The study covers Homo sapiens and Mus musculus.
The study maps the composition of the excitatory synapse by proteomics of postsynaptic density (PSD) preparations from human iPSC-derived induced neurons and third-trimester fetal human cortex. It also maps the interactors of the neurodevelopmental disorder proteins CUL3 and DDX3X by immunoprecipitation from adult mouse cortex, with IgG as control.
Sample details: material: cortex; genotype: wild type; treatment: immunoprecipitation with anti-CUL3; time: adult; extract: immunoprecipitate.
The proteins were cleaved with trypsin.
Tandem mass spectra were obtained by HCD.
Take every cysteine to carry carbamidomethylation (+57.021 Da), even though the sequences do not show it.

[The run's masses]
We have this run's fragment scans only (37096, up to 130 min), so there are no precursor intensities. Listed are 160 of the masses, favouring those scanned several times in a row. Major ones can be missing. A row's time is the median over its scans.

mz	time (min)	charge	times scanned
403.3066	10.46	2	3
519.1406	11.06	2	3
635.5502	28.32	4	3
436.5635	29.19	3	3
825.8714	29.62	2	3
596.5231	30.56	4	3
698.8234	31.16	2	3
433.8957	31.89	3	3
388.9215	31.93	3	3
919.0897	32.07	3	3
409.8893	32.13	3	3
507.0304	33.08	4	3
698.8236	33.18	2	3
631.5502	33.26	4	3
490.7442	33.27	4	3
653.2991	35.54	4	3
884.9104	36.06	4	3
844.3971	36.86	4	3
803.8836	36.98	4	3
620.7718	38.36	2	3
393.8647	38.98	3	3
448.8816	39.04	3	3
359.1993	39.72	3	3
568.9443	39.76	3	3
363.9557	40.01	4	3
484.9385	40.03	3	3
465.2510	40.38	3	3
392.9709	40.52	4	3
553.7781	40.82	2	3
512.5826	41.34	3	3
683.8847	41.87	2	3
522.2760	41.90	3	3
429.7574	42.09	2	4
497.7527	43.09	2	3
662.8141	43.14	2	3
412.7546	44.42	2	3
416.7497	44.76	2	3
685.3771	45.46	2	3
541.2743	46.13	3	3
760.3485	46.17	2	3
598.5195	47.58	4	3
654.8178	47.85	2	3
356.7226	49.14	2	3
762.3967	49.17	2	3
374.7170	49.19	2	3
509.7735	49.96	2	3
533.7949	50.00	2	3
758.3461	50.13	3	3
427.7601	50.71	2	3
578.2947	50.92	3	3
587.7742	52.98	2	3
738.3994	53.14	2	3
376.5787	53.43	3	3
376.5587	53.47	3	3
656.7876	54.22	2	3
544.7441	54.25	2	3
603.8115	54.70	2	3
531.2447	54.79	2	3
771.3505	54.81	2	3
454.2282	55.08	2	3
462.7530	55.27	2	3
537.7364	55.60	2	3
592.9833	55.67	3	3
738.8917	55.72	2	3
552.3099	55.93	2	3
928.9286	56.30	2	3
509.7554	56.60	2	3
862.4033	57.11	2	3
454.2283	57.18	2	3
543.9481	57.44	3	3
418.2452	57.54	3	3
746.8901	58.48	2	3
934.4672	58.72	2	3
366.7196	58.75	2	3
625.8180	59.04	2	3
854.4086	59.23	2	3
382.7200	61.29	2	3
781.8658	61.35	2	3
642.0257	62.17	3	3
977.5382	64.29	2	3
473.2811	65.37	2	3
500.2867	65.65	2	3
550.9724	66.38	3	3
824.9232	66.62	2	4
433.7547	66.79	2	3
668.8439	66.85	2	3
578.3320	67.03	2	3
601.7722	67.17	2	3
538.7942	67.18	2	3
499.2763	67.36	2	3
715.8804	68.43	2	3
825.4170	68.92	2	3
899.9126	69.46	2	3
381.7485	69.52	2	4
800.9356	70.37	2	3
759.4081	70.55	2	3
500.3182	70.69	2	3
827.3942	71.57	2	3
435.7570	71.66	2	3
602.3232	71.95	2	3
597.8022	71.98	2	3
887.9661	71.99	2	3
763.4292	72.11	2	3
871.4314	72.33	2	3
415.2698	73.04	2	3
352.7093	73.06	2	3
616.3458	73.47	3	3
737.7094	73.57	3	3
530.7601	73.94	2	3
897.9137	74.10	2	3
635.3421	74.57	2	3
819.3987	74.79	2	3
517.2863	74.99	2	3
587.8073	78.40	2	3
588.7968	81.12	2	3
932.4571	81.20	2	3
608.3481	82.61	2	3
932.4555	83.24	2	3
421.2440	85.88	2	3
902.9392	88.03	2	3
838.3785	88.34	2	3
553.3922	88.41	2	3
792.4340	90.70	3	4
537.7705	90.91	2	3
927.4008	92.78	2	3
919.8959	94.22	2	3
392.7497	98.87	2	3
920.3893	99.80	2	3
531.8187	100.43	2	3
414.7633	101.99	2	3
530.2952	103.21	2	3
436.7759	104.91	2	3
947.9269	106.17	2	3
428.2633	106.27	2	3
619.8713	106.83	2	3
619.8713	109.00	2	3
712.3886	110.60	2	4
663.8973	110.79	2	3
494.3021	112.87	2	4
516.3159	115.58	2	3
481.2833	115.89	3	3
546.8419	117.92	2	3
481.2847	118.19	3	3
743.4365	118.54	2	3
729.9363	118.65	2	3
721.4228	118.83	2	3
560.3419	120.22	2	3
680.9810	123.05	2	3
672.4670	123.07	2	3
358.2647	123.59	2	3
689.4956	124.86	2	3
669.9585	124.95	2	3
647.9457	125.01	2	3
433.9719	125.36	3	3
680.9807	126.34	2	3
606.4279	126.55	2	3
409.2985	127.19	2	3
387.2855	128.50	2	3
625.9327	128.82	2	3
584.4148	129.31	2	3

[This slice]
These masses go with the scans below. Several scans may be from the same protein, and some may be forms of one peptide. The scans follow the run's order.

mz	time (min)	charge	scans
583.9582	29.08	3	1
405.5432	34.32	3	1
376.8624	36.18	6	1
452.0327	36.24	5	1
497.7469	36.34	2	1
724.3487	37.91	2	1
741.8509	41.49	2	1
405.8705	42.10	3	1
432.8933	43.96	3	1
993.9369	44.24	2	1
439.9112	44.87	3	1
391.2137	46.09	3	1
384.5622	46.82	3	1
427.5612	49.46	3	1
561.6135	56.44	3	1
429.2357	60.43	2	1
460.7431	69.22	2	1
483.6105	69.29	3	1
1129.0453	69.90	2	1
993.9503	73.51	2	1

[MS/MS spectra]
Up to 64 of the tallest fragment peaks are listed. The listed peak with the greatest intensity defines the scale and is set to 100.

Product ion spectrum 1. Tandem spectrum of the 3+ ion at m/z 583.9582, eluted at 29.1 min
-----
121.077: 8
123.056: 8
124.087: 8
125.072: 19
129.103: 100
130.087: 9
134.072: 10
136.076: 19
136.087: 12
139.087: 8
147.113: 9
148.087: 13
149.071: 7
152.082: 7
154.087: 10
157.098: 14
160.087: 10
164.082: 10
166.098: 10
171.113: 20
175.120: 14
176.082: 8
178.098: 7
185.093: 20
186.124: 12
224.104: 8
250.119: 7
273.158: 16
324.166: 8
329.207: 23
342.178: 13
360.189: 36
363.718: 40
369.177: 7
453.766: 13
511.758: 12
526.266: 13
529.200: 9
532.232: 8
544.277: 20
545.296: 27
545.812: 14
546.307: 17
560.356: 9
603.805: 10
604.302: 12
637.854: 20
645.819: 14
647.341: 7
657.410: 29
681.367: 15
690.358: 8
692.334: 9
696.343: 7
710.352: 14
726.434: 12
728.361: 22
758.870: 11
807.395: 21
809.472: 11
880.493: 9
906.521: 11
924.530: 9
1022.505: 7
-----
Explained peaks: {"147.113": "y1 +K", "560.356": "y5", "657.410": "y6 +P", "329.207": "y6 2+", "1022.505": "y9 +PTS(+79.97)", "511.758": "y9 2+", "603.805": "y11 2+ +PS", "273.158": "b3 +SGK", "360.189": "b4 +S", "544.277": "b6 +PS", "728.361": "b8 +PS", "129.103": "y1-H2O", "130.087": "y1-NH3", "726.434": "y7-H3PO4", "363.718": "y7-H3PO4 2+", "924.530": "y9-H3PO4", "342.178": "b4-H2O", "526.266": "b6-H2O", "710.352": "b8-H2O", "807.395": "b9-H2O", "369.177": "int SPSP", "604.302": "y11 2+ isotope"}
Interpretation: SGKSPSPSPTS(+79.97)PGSLRK [0.95]
Source protein: Serine/threonine-protein kinase DCLK1 (Dclk1, Q9JLM8)

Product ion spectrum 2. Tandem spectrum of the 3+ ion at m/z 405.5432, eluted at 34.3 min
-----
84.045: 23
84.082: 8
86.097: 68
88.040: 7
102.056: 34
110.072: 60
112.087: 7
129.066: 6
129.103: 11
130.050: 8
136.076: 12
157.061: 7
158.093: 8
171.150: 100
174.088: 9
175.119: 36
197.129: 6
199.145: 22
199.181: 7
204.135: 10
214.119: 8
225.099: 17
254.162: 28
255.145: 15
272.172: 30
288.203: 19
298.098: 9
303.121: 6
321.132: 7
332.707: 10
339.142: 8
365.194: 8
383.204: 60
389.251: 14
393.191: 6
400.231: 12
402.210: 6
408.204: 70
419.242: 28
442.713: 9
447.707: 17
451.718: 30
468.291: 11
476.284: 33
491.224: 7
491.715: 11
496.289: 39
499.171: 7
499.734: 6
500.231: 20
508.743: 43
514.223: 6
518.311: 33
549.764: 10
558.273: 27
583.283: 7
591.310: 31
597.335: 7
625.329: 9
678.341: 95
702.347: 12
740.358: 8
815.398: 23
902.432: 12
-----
Explained peaks: {"175.119": "y1 +R", "272.172": "y2 +P", "419.242": "y3 +F", "518.311": "y4 +V", "678.341": "y5 +C", "815.398": "y6 +H", "408.204": "y6 2+", "902.432": "y7 +S", "451.718": "y7 2+", "508.743": "y8 2+ +N", "558.273": "y9 2+ +V", "199.145": "b2 +VV", "158.093": "y1-NH3", "254.162": "y2-H2O", "255.145": "y2-NH3", "402.210": "y3-NH3", "442.713": "y7-H2O 2+", "499.734": "y8-H2O 2+", "500.231": "y8-NH3 2+", "549.764": "y9-NH3 2+", "171.150": "a2", "214.119": "int VN", "225.099": "int SH", "298.098": "int HC", "321.132": "int NSH-H2O", "339.142": "int NSH", "499.171": "int NSHC", "110.072": "imm. H", "112.087": "imm. R-NH3"}
Interpretation: VVNSHCVFPR [0.99]
Source protein: Ras/Rap GTPase-activating protein SynGAP (Syngap1, F6SEU4)

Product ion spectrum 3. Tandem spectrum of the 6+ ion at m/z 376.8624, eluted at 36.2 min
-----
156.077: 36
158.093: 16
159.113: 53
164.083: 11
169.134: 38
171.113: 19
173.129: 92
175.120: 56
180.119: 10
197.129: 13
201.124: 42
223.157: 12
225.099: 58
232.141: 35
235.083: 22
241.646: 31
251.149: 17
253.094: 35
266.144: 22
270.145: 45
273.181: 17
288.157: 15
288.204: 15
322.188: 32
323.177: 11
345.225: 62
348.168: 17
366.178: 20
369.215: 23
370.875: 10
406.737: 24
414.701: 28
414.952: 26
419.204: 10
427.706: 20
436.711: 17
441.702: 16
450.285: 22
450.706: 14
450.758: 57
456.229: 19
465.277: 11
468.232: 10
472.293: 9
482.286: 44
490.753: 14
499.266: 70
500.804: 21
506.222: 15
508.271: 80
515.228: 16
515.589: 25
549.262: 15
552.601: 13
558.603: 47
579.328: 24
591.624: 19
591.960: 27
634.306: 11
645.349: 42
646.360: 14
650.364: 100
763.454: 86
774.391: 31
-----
Explained peaks: {"175.120": "y1 +R", "232.141": "y2 +G", "345.225": "y3 +L", "482.286": "y4 +H", "241.646": "y4 2+", "645.349": "y5 +Y", "323.177": "y5 2+", "774.391": "y6 +E", "456.229": "y7 2+ +H", "549.262": "y9 2+ +GE", "515.589": "y13 3+", "558.603": "y14 3+ +E", "591.624": "y15 3+ +V", "201.124": "b2 +TV", "288.157": "b3 +S", "158.093": "y1-NH3", "270.145": "b3-H2O", "369.215": "b4-H2O", "173.129": "a2", "591.960": "y15 3+ isotope"}
Interpretation: TVSVPVEGRPHGEHEYHLGR [0.99]
Source protein: Ras/Rap GTPase-activating protein SynGAP (Syngap1, F6SEU4)

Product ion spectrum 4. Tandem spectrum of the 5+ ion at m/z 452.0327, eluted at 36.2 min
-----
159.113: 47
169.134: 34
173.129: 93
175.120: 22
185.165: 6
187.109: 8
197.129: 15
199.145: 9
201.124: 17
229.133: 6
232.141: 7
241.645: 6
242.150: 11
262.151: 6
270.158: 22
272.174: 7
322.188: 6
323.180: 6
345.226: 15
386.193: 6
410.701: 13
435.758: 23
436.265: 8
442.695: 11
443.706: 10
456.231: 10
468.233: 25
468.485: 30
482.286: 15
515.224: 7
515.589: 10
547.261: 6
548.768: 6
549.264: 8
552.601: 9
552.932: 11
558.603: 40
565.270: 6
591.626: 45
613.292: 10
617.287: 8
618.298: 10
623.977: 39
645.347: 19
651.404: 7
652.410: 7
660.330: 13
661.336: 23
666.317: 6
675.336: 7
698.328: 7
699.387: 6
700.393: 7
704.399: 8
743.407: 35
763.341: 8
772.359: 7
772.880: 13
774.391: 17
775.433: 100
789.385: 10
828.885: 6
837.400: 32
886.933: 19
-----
The same neutral mass as scan 3, at another charge and at about the same time. Recurring here: that scan's y5, y5 2+, y6, y7 2+, y9 2+, y13 3+, y14 3+ and y15 3+.
Explained peaks: {"175.120": "y1 +R", "232.141": "y2 +G", "345.226": "y3 +L", "482.286": "y4 +H", "241.645": "y4 2+", "645.347": "y5 +Y", "323.180": "y5 2+", "774.391": "y6 +E", "456.231": "y7 2+ +H", "549.264": "y9 2+ +GE", "666.317": "y11 2+ +PH", "772.880": "y13 2+ +GR", "515.589": "y13 3+", "837.400": "y14 2+ +E", "558.603": "y14 3+", "886.933": "y15 2+ +V", "591.626": "y15 3+", "623.977": "y16 3+ +P", "201.124": "b2 +TV", "828.885": "y14-NH3 2+", "173.129": "a2", "159.113": "int VS-CO", "169.134": "int VP-CO", "187.109": "int VS", "197.129": "int VP"}
Interpretation: TVSVPVEGRPHGEHEYHLGR [0.99]
Source protein: Ras/Rap GTPase-activating protein SynGAP (Syngap1, F6SEU4)

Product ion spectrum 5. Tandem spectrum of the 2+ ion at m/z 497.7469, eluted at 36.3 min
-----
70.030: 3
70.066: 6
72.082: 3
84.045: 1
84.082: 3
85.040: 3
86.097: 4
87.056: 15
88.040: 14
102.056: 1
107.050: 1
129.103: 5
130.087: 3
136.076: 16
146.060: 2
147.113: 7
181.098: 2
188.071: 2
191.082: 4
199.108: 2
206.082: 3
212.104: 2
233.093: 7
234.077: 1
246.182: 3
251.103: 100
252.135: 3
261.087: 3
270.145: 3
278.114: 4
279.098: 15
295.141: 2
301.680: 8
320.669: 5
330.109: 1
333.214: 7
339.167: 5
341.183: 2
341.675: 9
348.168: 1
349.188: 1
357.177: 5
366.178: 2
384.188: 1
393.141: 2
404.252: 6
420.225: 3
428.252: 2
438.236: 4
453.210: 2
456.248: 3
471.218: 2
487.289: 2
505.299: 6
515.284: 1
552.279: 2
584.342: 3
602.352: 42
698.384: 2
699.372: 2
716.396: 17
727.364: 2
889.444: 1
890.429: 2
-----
Explained peaks: {"147.113": "y1 +K", "246.182": "y2 +V", "333.214": "y3 +S", "404.252": "y4 +A", "505.299": "y5 +T", "602.352": "y6 +P", "301.680": "y6 2+", "716.396": "y7 +N", "279.098": "b2 +DY", "393.141": "b3 +N", "129.103": "y1-H2O", "130.087": "y1-NH3", "487.289": "y5-H2O", "584.342": "y6-H2O", "698.384": "y7-H2O", "699.372": "y7-NH3", "261.087": "b2-H2O", "88.040": "a1", "251.103": "a2", "181.098": "int PT-H2O", "199.108": "int PT", "212.104": "int NP", "252.135": "int PTA-H2O", "270.145": "int PTA", "278.114": "int YN", "357.177": "int PTAS", "384.188": "int NPTA", "456.248": "int PTASV", "70.066": "imm. P", "72.082": "imm. V", "84.082": "imm. K-NH3", "87.056": "imm. N", "136.076": "imm. Y"}
Interpretation: DYNPTASVK [0.99]
Source protein: Hexokinase-1 (Hk1, P17710)

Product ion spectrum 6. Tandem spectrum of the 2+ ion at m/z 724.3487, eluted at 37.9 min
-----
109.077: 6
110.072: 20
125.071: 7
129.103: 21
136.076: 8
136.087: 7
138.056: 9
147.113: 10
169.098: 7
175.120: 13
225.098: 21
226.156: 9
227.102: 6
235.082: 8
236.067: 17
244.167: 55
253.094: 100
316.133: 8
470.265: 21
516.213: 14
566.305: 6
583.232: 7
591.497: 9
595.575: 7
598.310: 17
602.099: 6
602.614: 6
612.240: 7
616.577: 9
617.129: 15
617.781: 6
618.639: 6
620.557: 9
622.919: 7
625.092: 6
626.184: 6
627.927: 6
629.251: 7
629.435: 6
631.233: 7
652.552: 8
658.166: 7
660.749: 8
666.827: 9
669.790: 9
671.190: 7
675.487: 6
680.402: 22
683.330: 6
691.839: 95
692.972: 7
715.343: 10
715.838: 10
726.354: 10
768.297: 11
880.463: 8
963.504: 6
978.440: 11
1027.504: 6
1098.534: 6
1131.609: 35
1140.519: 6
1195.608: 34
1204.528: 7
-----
Explained peaks: {"147.113": "y1 +K", "244.167": "y2 +P", "470.265": "y4 +PE", "680.402": "y6 +PL", "880.463": "y8 +AE", "1027.504": "y9 +M(+15.99)", "1098.534": "y10 +A", "1195.608": "y11 +P", "598.310": "y11 2+", "666.827": "y12 2+ +H", "253.094": "b2 +DH", "768.297": "b7", "978.440": "b9 +PL", "1204.528": "b11 +PE", "129.103": "y1-H2O", "226.156": "y2-H2O", "1131.609": "y11-CH4SO", "566.305": "y11-CH4SO 2+", "235.082": "b2-H2O", "225.098": "a2", "715.343": "precursor-H2O 2+", "715.838": "precursor-NH3 2+", "169.098": "int PA", "227.102": "int EP", "316.133": "int PAM(+15.99)", "516.213": "int PAM(+15.99)AE", "110.072": "imm. H"}
Interpretation: DHPAM(+15.99)AEPLPEPK [0.99]
Source protein: Ras/Rap GTPase-activating protein SynGAP (Syngap1, F6SEU4)

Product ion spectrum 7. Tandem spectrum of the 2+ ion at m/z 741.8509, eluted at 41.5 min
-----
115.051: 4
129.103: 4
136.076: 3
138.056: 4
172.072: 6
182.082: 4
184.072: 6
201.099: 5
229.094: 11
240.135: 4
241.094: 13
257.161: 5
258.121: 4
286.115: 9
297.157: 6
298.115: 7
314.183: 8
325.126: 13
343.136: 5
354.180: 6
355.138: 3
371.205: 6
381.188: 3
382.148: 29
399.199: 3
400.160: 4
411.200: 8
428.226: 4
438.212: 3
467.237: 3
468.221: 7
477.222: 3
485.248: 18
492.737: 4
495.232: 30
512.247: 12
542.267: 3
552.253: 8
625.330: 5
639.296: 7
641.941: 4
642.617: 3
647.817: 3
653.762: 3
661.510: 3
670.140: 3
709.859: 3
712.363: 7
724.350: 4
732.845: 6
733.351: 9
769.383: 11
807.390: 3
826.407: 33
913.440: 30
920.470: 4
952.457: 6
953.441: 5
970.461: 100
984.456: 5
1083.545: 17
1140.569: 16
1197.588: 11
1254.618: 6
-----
Explained peaks: none
Interpretation: no confident match

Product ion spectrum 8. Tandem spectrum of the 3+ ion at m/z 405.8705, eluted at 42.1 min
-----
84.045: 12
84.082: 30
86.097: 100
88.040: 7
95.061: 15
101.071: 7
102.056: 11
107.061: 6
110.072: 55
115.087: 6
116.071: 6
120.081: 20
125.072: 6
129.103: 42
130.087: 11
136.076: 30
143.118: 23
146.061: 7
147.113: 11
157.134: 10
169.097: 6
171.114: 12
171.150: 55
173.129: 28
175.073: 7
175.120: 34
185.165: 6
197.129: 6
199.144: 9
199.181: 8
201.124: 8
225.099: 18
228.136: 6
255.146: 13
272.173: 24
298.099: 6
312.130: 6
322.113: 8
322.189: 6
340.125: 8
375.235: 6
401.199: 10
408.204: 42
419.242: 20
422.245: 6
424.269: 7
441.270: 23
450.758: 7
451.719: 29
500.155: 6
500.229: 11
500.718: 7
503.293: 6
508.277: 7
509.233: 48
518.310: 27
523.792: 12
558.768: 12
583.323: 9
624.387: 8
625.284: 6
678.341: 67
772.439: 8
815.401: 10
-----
Relative to scan 2, the neutral mass is about 0.98 Da heavier. The peaks in common include scan 2's y1, y2, y3, y4, y5, y6, y6 2+ and y7 2+. Shifted by that mass, divided by the ion's charge: scan 2's y8 2+ to 509.233, y9 2+ to 558.768.
Explained peaks: {"175.120": "y1 +R", "272.173": "y2 +P", "419.242": "y3 +F", "518.310": "y4 +V", "678.341": "y5 +C", "815.401": "y6 +H", "408.204": "y6 2+", "451.719": "y7 2+ +S", "509.233": "y8 2+ +N(+0.98)", "558.768": "y9 2+ +V", "199.144": "b2 +VV", "255.146": "y2-NH3", "500.229": "y8-H2O 2+", "500.718": "y8-NH3 2+", "171.150": "a2", "225.099": "int SH", "298.099": "int HC", "322.113": "int N(+0.98)SH-H2O", "340.125": "int N(+0.98)SH", "500.155": "int N(+0.98)SHC", "110.072": "imm. H", "120.081": "imm. F"}
Interpretation: VVN(+0.98)SHCVFPR [0.99]
Source protein: Ras/Rap GTPase-activating protein SynGAP (Syngap1, F6SEU4)

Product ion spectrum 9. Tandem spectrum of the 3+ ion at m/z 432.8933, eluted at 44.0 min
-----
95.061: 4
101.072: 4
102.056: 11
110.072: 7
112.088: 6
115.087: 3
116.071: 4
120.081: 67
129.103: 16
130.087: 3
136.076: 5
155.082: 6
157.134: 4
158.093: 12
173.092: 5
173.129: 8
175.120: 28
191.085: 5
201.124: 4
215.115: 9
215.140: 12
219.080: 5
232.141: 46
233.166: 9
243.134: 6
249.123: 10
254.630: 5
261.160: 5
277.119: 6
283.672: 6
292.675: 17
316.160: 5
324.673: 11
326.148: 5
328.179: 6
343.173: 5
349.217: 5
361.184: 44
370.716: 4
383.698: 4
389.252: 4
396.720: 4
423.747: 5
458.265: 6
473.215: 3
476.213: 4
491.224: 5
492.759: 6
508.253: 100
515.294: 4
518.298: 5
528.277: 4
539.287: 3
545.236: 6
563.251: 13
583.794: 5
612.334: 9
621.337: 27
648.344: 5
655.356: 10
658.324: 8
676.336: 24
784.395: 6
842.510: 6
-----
Explained peaks: {"175.120": "y1 +R", "232.141": "y2 +G", "361.184": "y3 +E", "508.253": "y4 +F", "254.630": "y4 2+", "621.337": "y5 +L", "219.080": "b2 +M(+15.99)A", "476.213": "b4 +KE", "563.251": "b5 +S", "676.336": "b6 +L", "158.093": "y1-NH3", "215.115": "y2-NH3", "343.173": "y3-H2O", "491.224": "y4-NH3", "155.082": "b2-CH4SO", "545.236": "b5-H2O", "612.334": "b6-CH4SO", "658.324": "b6-H2O", "191.085": "a2", "648.344": "a6", "173.129": "int SL-CO", "201.124": "int SL", "233.166": "int LF-CO", "249.123": "int FE-CO", "261.160": "int LF", "277.119": "int FE", "458.265": "int KESL", "102.056": "imm. E", "112.088": "imm. R-NH3", "120.081": "imm. F"}
Interpretation: M(+15.99)AKESLLFEGR [0.99]
Source protein: Hexokinase-1 (Hk1, P17710)

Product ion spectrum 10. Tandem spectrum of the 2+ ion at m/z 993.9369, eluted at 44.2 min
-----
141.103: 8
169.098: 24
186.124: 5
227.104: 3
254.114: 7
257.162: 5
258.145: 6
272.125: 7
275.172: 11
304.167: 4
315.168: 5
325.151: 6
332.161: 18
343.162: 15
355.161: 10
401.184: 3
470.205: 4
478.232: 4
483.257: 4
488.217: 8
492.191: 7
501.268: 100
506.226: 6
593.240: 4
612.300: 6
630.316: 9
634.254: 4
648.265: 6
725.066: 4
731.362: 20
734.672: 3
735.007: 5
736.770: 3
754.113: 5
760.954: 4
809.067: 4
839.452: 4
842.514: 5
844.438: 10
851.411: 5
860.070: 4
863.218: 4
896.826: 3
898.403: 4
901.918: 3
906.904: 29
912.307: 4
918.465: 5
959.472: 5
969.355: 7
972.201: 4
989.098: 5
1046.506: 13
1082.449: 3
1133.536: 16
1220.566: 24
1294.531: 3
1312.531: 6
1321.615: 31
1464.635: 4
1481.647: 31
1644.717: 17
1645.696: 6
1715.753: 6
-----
Explained peaks: {"275.172": "y2 +QK", "501.268": "y4 +PE", "630.316": "y5 +E", "731.362": "y6 +T", "844.438": "y7 +I", "959.472": "y8 +D", "1046.506": "y9 +S", "1133.536": "y10 +S", "1220.566": "y11 +S", "1321.615": "y12 +T", "1481.647": "y13 +C", "1644.717": "y14 +Y", "1715.753": "y15 +A", "906.904": "y16 2+ +P", "272.125": "b3 +SSP", "343.162": "b4 +A", "506.226": "b5 +Y", "257.162": "y2-H2O", "258.145": "y2-NH3", "483.257": "y4-H2O", "612.300": "y5-H2O", "254.114": "b3-H2O", "325.151": "b4-H2O", "488.217": "b5-H2O", "315.168": "a4", "478.232": "a5", "141.103": "int PA-CO", "169.098": "int PA", "227.104": "int EP", "332.161": "int PAY", "355.161": "int PEQ", "492.191": "int PAYC", "593.240": "int PAYCT"}
Interpretation: SSPAYCTSSSDITEPEQK [0.99]
Source protein: Ras/Rap GTPase-activating protein SynGAP (Syngap1, F6SEU4)

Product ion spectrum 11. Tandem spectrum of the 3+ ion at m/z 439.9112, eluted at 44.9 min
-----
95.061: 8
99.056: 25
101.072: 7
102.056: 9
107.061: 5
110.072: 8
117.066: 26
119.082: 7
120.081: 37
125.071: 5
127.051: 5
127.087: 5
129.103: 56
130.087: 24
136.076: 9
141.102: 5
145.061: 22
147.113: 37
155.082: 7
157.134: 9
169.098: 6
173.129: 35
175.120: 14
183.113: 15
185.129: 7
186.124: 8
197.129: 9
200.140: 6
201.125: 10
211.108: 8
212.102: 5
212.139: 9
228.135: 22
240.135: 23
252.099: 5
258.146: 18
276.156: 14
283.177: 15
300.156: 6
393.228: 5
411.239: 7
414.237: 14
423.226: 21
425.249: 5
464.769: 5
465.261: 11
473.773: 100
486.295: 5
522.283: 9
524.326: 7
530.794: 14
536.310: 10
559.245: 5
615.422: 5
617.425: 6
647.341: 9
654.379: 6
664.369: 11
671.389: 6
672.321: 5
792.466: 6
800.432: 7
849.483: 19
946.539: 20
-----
Explained peaks: {"147.113": "y1 +K", "276.156": "y2 +E", "423.226": "y3 +F", "536.310": "y4 +L", "664.369": "y5 +Q", "792.466": "y6 +K", "849.483": "y7 +G", "425.249": "y7 2+", "946.539": "y8 +P", "473.773": "y8 2+", "530.794": "y9 2+ +N", "145.061": "b2 +GS", "258.146": "b3 +L", "129.103": "y1-H2O", "130.087": "y1-NH3", "647.341": "y5-NH3", "464.769": "y8-H2O 2+", "465.261": "y8-NH3 2+", "522.283": "y9-NH3 2+", "127.051": "b2-H2O", "240.135": "b3-H2O", "117.066": "a2", "127.087": "int PG-CO", "155.082": "int PG", "173.129": "int SL-CO", "183.113": "int SL-H2O", "186.124": "int GK", "200.140": "int LN-CO", "201.125": "int SL", "212.102": "int NP", "228.135": "int LN", "283.177": "int PGK", "411.239": "int PGKQ", "671.389": "int PGKQLF", "101.072": "imm. Q", "102.056": "imm. E", "120.081": "imm. F"}
Interpretation: GSLNPGKQLFEK [0.99]
Source protein: Hexokinase-1 (Hk1, P17710) (or a close relative)

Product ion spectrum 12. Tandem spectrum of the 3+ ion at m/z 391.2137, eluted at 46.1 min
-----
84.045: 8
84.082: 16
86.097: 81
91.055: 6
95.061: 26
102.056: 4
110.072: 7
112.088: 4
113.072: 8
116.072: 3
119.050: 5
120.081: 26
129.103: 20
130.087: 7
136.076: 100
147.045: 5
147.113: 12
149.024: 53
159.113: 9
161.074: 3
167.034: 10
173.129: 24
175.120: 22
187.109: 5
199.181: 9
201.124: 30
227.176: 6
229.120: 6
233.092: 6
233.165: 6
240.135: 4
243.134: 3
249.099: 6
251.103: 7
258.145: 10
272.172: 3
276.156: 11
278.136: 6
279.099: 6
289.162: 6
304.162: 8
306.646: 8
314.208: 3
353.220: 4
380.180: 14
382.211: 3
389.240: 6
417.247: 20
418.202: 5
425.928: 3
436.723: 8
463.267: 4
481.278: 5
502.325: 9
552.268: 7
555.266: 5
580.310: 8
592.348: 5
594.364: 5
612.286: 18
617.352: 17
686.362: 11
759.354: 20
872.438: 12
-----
Explained peaks: {"175.120": "y1 +R", "289.162": "y2 +N", "418.202": "y3 +E", "555.266": "y4 +H", "278.136": "y4 2+", "612.286": "y5 +G", "306.646": "y5 2+", "759.354": "y6 +F", "380.180": "y6 2+", "872.438": "y7 +L", "436.723": "y7 2+", "187.109": "b2 +VS", "159.113": "a2", "314.208": "int SIL", "84.045": "imm. E-H2O", "86.097": "imm. L/I", "102.056": "imm. E", "110.072": "imm. H", "112.088": "imm. R-NH3", "120.081": "imm. F"}
Interpretation: VSILFGHENR [0.99]
Source protein: Guanine nucleotide-binding protein subunit beta-5 (Gnb5, P62881)

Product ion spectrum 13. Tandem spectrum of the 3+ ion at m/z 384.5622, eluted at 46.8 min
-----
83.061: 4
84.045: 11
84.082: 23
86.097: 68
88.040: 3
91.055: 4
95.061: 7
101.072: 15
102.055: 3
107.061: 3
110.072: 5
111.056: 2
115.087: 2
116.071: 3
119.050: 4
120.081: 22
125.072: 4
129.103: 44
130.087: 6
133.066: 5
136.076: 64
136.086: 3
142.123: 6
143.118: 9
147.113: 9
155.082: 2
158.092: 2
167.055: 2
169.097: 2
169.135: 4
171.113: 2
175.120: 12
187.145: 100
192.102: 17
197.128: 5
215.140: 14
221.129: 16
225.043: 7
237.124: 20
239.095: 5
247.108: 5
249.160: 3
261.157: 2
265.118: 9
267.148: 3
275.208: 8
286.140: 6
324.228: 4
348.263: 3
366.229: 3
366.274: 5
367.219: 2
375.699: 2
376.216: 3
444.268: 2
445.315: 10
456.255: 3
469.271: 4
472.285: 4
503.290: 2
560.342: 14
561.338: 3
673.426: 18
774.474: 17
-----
Explained peaks: {"147.113": "y1 +K", "275.208": "y2 +K", "445.315": "y4 +GL", "560.342": "y5 +D", "673.426": "y6 +I", "774.474": "y7 +T", "469.271": "y8 2+ +Y", "215.140": "b2 +TI", "503.290": "b9 2+", "129.103": "y1-H2O", "130.087": "y1-NH3", "197.128": "b2-H2O", "187.145": "a2", "143.118": "int GL-CO", "171.113": "int GL", "237.124": "int YT-CO", "247.108": "int YT-H2O", "265.118": "int YT", "286.140": "int IDG", "84.082": "imm. K-NH3", "86.097": "imm. L/I", "88.040": "imm. D", "136.076": "imm. Y"}
Interpretation: TIYTIDGLKK [0.99]
Source protein: Serine/threonine-protein kinase DCLK1 (Dclk1, Q9JLM8)

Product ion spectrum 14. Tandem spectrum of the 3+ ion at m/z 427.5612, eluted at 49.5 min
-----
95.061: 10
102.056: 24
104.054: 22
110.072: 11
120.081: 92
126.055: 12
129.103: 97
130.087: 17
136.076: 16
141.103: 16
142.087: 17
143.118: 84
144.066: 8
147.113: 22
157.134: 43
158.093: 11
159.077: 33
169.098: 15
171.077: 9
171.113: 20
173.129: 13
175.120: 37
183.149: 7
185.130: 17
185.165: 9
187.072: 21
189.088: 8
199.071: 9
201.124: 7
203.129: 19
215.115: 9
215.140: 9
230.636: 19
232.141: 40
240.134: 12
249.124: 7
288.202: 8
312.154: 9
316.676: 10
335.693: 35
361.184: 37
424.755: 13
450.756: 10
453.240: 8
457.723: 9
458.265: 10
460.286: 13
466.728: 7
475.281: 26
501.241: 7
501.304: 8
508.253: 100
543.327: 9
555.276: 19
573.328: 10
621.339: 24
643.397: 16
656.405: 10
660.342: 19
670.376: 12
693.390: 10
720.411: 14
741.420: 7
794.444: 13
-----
Compared with scan 9, this peptide measures about 16.00 Da lighter. The peaks in common include scan 9's y1, y2, y3, y4 and y5. Moved by the same mass: scan 9's b6 to 660.342.
Explained peaks: {"175.120": "y1 +R", "232.141": "y2 +G", "361.184": "y3 +E", "508.253": "y4 +F", "621.339": "y5 +L", "660.342": "b6", "158.093": "y1-NH3", "215.115": "y2-NH3", "458.265": "int KESL", "102.056": "imm. E", "104.054": "imm. M", "120.081": "imm. F"}
Interpretation: MAKESLLFEGR [0.99]
Source protein: Hexokinase-1 (Hk1, P17710)

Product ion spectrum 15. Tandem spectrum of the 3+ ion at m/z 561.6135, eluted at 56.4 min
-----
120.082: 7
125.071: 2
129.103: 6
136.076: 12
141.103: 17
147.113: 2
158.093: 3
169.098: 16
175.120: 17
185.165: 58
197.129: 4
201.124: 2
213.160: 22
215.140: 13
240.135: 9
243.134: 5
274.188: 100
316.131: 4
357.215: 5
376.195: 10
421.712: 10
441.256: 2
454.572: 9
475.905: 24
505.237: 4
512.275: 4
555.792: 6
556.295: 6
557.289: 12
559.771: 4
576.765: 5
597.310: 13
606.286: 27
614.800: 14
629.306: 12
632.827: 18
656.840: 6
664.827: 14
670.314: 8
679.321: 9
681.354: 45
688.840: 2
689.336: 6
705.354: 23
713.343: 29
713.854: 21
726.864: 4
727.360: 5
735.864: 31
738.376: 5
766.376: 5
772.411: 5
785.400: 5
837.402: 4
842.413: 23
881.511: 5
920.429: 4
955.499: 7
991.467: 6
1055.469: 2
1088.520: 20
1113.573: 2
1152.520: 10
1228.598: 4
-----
Explained peaks: {"175.120": "y1 +R", "274.188": "y2 +V", "512.275": "y8 2+", "555.792": "y9 2+ +S", "629.306": "y10 2+ +M(+15.99)", "664.827": "y11 2+ +A", "475.905": "y12 3+ +P", "991.467": "b10", "158.093": "y1-NH3", "772.411": "y6-NH3", "597.310": "y10-CH4SO 2+", "632.827": "y11-CH4SO 2+", "240.135": "b3-H2O", "316.131": "int PAM(+15.99)", "120.082": "imm. F", "136.076": "imm. Y", "556.295": "y9 2+ isotope"}
Interpretation: GSIPAM(+15.99)SYAPFRDVR [0.90]
Source protein: Ras/Rap GTPase-activating protein SynGAP (Syngap1, F6SEU4)

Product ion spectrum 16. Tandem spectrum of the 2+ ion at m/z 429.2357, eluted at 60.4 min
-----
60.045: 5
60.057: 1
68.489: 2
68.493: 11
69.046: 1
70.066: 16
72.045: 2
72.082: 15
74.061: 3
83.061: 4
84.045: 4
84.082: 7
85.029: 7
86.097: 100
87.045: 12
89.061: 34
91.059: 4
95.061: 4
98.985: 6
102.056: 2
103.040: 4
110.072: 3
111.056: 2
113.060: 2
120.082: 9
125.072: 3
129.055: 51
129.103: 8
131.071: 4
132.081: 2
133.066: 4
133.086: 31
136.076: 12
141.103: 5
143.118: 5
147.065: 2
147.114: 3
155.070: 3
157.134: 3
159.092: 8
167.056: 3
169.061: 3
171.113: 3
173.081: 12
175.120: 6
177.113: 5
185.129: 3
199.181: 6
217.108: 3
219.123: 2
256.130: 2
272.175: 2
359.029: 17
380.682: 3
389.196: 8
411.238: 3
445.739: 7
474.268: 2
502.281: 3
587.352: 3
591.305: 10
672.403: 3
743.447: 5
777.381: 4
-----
Explained peaks: none
Interpretation: not identified

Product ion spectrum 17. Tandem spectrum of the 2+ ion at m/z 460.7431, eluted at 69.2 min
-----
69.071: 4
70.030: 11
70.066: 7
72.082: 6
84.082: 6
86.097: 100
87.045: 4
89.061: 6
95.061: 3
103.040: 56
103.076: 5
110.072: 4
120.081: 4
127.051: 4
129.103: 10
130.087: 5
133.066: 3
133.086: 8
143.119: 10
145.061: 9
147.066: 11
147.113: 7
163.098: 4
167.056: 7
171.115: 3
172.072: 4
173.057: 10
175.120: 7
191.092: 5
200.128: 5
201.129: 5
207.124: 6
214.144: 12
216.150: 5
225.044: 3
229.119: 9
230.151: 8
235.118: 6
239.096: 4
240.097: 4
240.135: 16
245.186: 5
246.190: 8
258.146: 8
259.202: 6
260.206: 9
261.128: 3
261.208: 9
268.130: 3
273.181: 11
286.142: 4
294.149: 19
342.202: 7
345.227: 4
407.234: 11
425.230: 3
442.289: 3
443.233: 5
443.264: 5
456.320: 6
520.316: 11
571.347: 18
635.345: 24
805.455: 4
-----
Explained peaks: {"147.113": "y1 +K", "294.149": "y2 +M(+15.99)", "407.234": "y3 +L", "520.316": "y4 +L", "635.345": "y5 +D", "805.455": "y7 +GI", "173.057": "b2 +N(+0.98)G", "286.142": "b3 +I", "129.103": "y1-H2O", "130.087": "y1-NH3", "230.151": "y2-CH4SO", "456.320": "y4-CH4SO", "571.347": "y5-CH4SO", "268.130": "b3-H2O", "145.061": "a2", "258.146": "a3", "342.202": "int IDL", "84.082": "imm. K-NH3", "86.097": "imm. L/I"}
Interpretation: N(+0.98)GIDLLM(+15.99)K [0.99]
Source protein: Actin-related protein 2/3 complex subunit 5-like protein (Arpc5l, Q9D898)

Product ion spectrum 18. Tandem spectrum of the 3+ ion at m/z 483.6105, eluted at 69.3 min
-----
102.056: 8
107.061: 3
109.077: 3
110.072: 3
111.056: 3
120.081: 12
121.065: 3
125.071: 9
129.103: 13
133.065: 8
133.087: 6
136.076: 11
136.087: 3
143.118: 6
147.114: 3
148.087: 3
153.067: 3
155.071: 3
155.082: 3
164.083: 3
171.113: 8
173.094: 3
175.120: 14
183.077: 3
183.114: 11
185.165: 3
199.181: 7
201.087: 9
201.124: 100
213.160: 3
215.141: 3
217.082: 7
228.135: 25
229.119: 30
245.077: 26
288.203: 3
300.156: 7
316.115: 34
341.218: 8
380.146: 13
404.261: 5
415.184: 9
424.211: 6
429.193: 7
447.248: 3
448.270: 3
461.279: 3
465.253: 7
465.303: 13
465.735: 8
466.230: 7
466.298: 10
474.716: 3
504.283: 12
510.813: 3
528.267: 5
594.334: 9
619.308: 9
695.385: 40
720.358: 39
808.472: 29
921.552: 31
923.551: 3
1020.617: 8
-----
Explained peaks: {"175.120": "y1 +R", "404.261": "y3 +TK", "594.334": "y4 +W(+3.99)", "695.385": "y5 +T", "808.472": "y6 +I", "921.552": "y7 +L", "461.279": "y7 2+", "1020.617": "y8 +V", "510.813": "y8 2+", "229.119": "b2 +ID", "429.193": "b4 +EA", "528.267": "b5 +V", "201.124": "a2", "143.118": "int AV-CO", "171.113": "int AV", "173.094": "int EA-CO", "183.077": "int EA-H2O", "185.165": "int VL-CO", "201.087": "int EA", "213.160": "int VL", "215.141": "int IT", "217.082": "int DE-CO", "245.077": "int DE", "300.156": "int EAV", "316.115": "int DEA", "415.184": "int DEAV", "102.056": "imm. E"}
Interpretation: IDEAVLITW(+3.99)TKR [0.90]
Source protein: Hexokinase-1 (Hk1, P17710)

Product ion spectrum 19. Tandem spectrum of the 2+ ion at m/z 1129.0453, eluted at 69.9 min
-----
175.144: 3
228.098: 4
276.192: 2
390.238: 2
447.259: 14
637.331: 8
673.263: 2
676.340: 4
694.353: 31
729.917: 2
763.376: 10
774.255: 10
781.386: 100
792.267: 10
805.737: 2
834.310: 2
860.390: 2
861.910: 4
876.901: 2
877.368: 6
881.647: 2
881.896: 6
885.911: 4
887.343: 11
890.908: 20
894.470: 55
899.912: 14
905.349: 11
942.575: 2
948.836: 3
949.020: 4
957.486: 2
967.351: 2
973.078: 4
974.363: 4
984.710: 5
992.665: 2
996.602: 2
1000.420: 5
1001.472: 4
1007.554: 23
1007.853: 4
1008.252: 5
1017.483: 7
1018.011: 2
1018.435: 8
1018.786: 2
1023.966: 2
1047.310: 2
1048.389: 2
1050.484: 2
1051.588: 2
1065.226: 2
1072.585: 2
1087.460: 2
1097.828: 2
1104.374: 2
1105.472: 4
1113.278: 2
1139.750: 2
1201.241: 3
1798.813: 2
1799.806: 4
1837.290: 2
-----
Explained peaks: none
Interpretation: none found

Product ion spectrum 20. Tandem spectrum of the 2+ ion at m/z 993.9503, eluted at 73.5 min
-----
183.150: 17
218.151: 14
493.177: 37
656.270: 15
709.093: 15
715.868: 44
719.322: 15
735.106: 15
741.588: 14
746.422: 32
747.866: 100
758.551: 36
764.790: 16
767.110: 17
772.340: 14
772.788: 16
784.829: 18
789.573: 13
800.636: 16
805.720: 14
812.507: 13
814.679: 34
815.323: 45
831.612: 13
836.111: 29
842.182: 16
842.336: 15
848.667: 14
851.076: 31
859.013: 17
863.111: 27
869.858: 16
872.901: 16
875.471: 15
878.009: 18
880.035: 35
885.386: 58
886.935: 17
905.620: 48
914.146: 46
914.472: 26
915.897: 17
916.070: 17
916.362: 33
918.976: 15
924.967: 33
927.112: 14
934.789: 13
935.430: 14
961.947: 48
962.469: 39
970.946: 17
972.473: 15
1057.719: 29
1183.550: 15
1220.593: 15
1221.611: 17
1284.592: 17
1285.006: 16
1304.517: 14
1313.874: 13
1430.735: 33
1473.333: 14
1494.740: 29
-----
Explained peaks: none
Interpretation: unassigned

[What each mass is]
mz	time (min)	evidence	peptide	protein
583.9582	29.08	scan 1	SGKSPSPSPTS(+79.97)PGSLRK	Dclk1
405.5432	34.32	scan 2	VVNSHCVFPR	Syngap1
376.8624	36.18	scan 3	TVSVPVEGRPHGEHEYHLGR	Syngap1
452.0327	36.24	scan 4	TVSVPVEGRPHGEHEYHLGR	Syngap1
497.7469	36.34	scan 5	DYNPTASVK	Hk1
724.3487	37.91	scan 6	DHPAM(+15.99)AEPLPEPK	Syngap1
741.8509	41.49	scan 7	unknown	-
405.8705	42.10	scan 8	VVN(+0.98)SHCVFPR	Syngap1
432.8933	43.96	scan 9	M(+15.99)AKESLLFEGR	Hk1
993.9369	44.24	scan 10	SSPAYCTSSSDITEPEQK	Syngap1
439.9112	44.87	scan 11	GSLNPGKQLFEK	Hk1 (or a close relative)
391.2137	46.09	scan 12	VSILFGHENR	Gnb5
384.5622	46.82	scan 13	TIYTIDGLKK	Dclk1
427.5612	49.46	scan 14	MAKESLLFEGR	Hk1
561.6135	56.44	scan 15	GSIPAM(+15.99)SYAPFRDVR	Syngap1
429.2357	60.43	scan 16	unknown	-
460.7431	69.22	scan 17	N(+0.98)GIDLLM(+15.99)K	Arpc5l
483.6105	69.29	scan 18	IDEAVLITW(+3.99)TKR	Hk1
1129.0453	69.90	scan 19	unknown	-
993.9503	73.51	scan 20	unknown	-

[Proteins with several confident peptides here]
- Scans 1 and 13: 2 peptides of Serine/threonine-protein kinase DCLK1 (Dclk1, Q9JLM8). These scans cover residues 107-116 and 327-343 of its 756 residues.
- Scans 2, 3, 4, 6, 8, 10 and 15: 5 peptides of Ras/Rap GTPase-activating protein SynGAP (Syngap1, F6SEU4). These scans cover residues 11-25, 85-104, 554-563, 816-833 and 1273-1285 of its 1340 residues.
- Scans 5, 9, 11, 14 and 18: 4 peptides of Hexokinase-1 (Hk1, P17710). These scans cover residues 110-118, 219-230, 340-351 and 369-379 of its 974 residues. 1 of the peptides could also come from a close relative.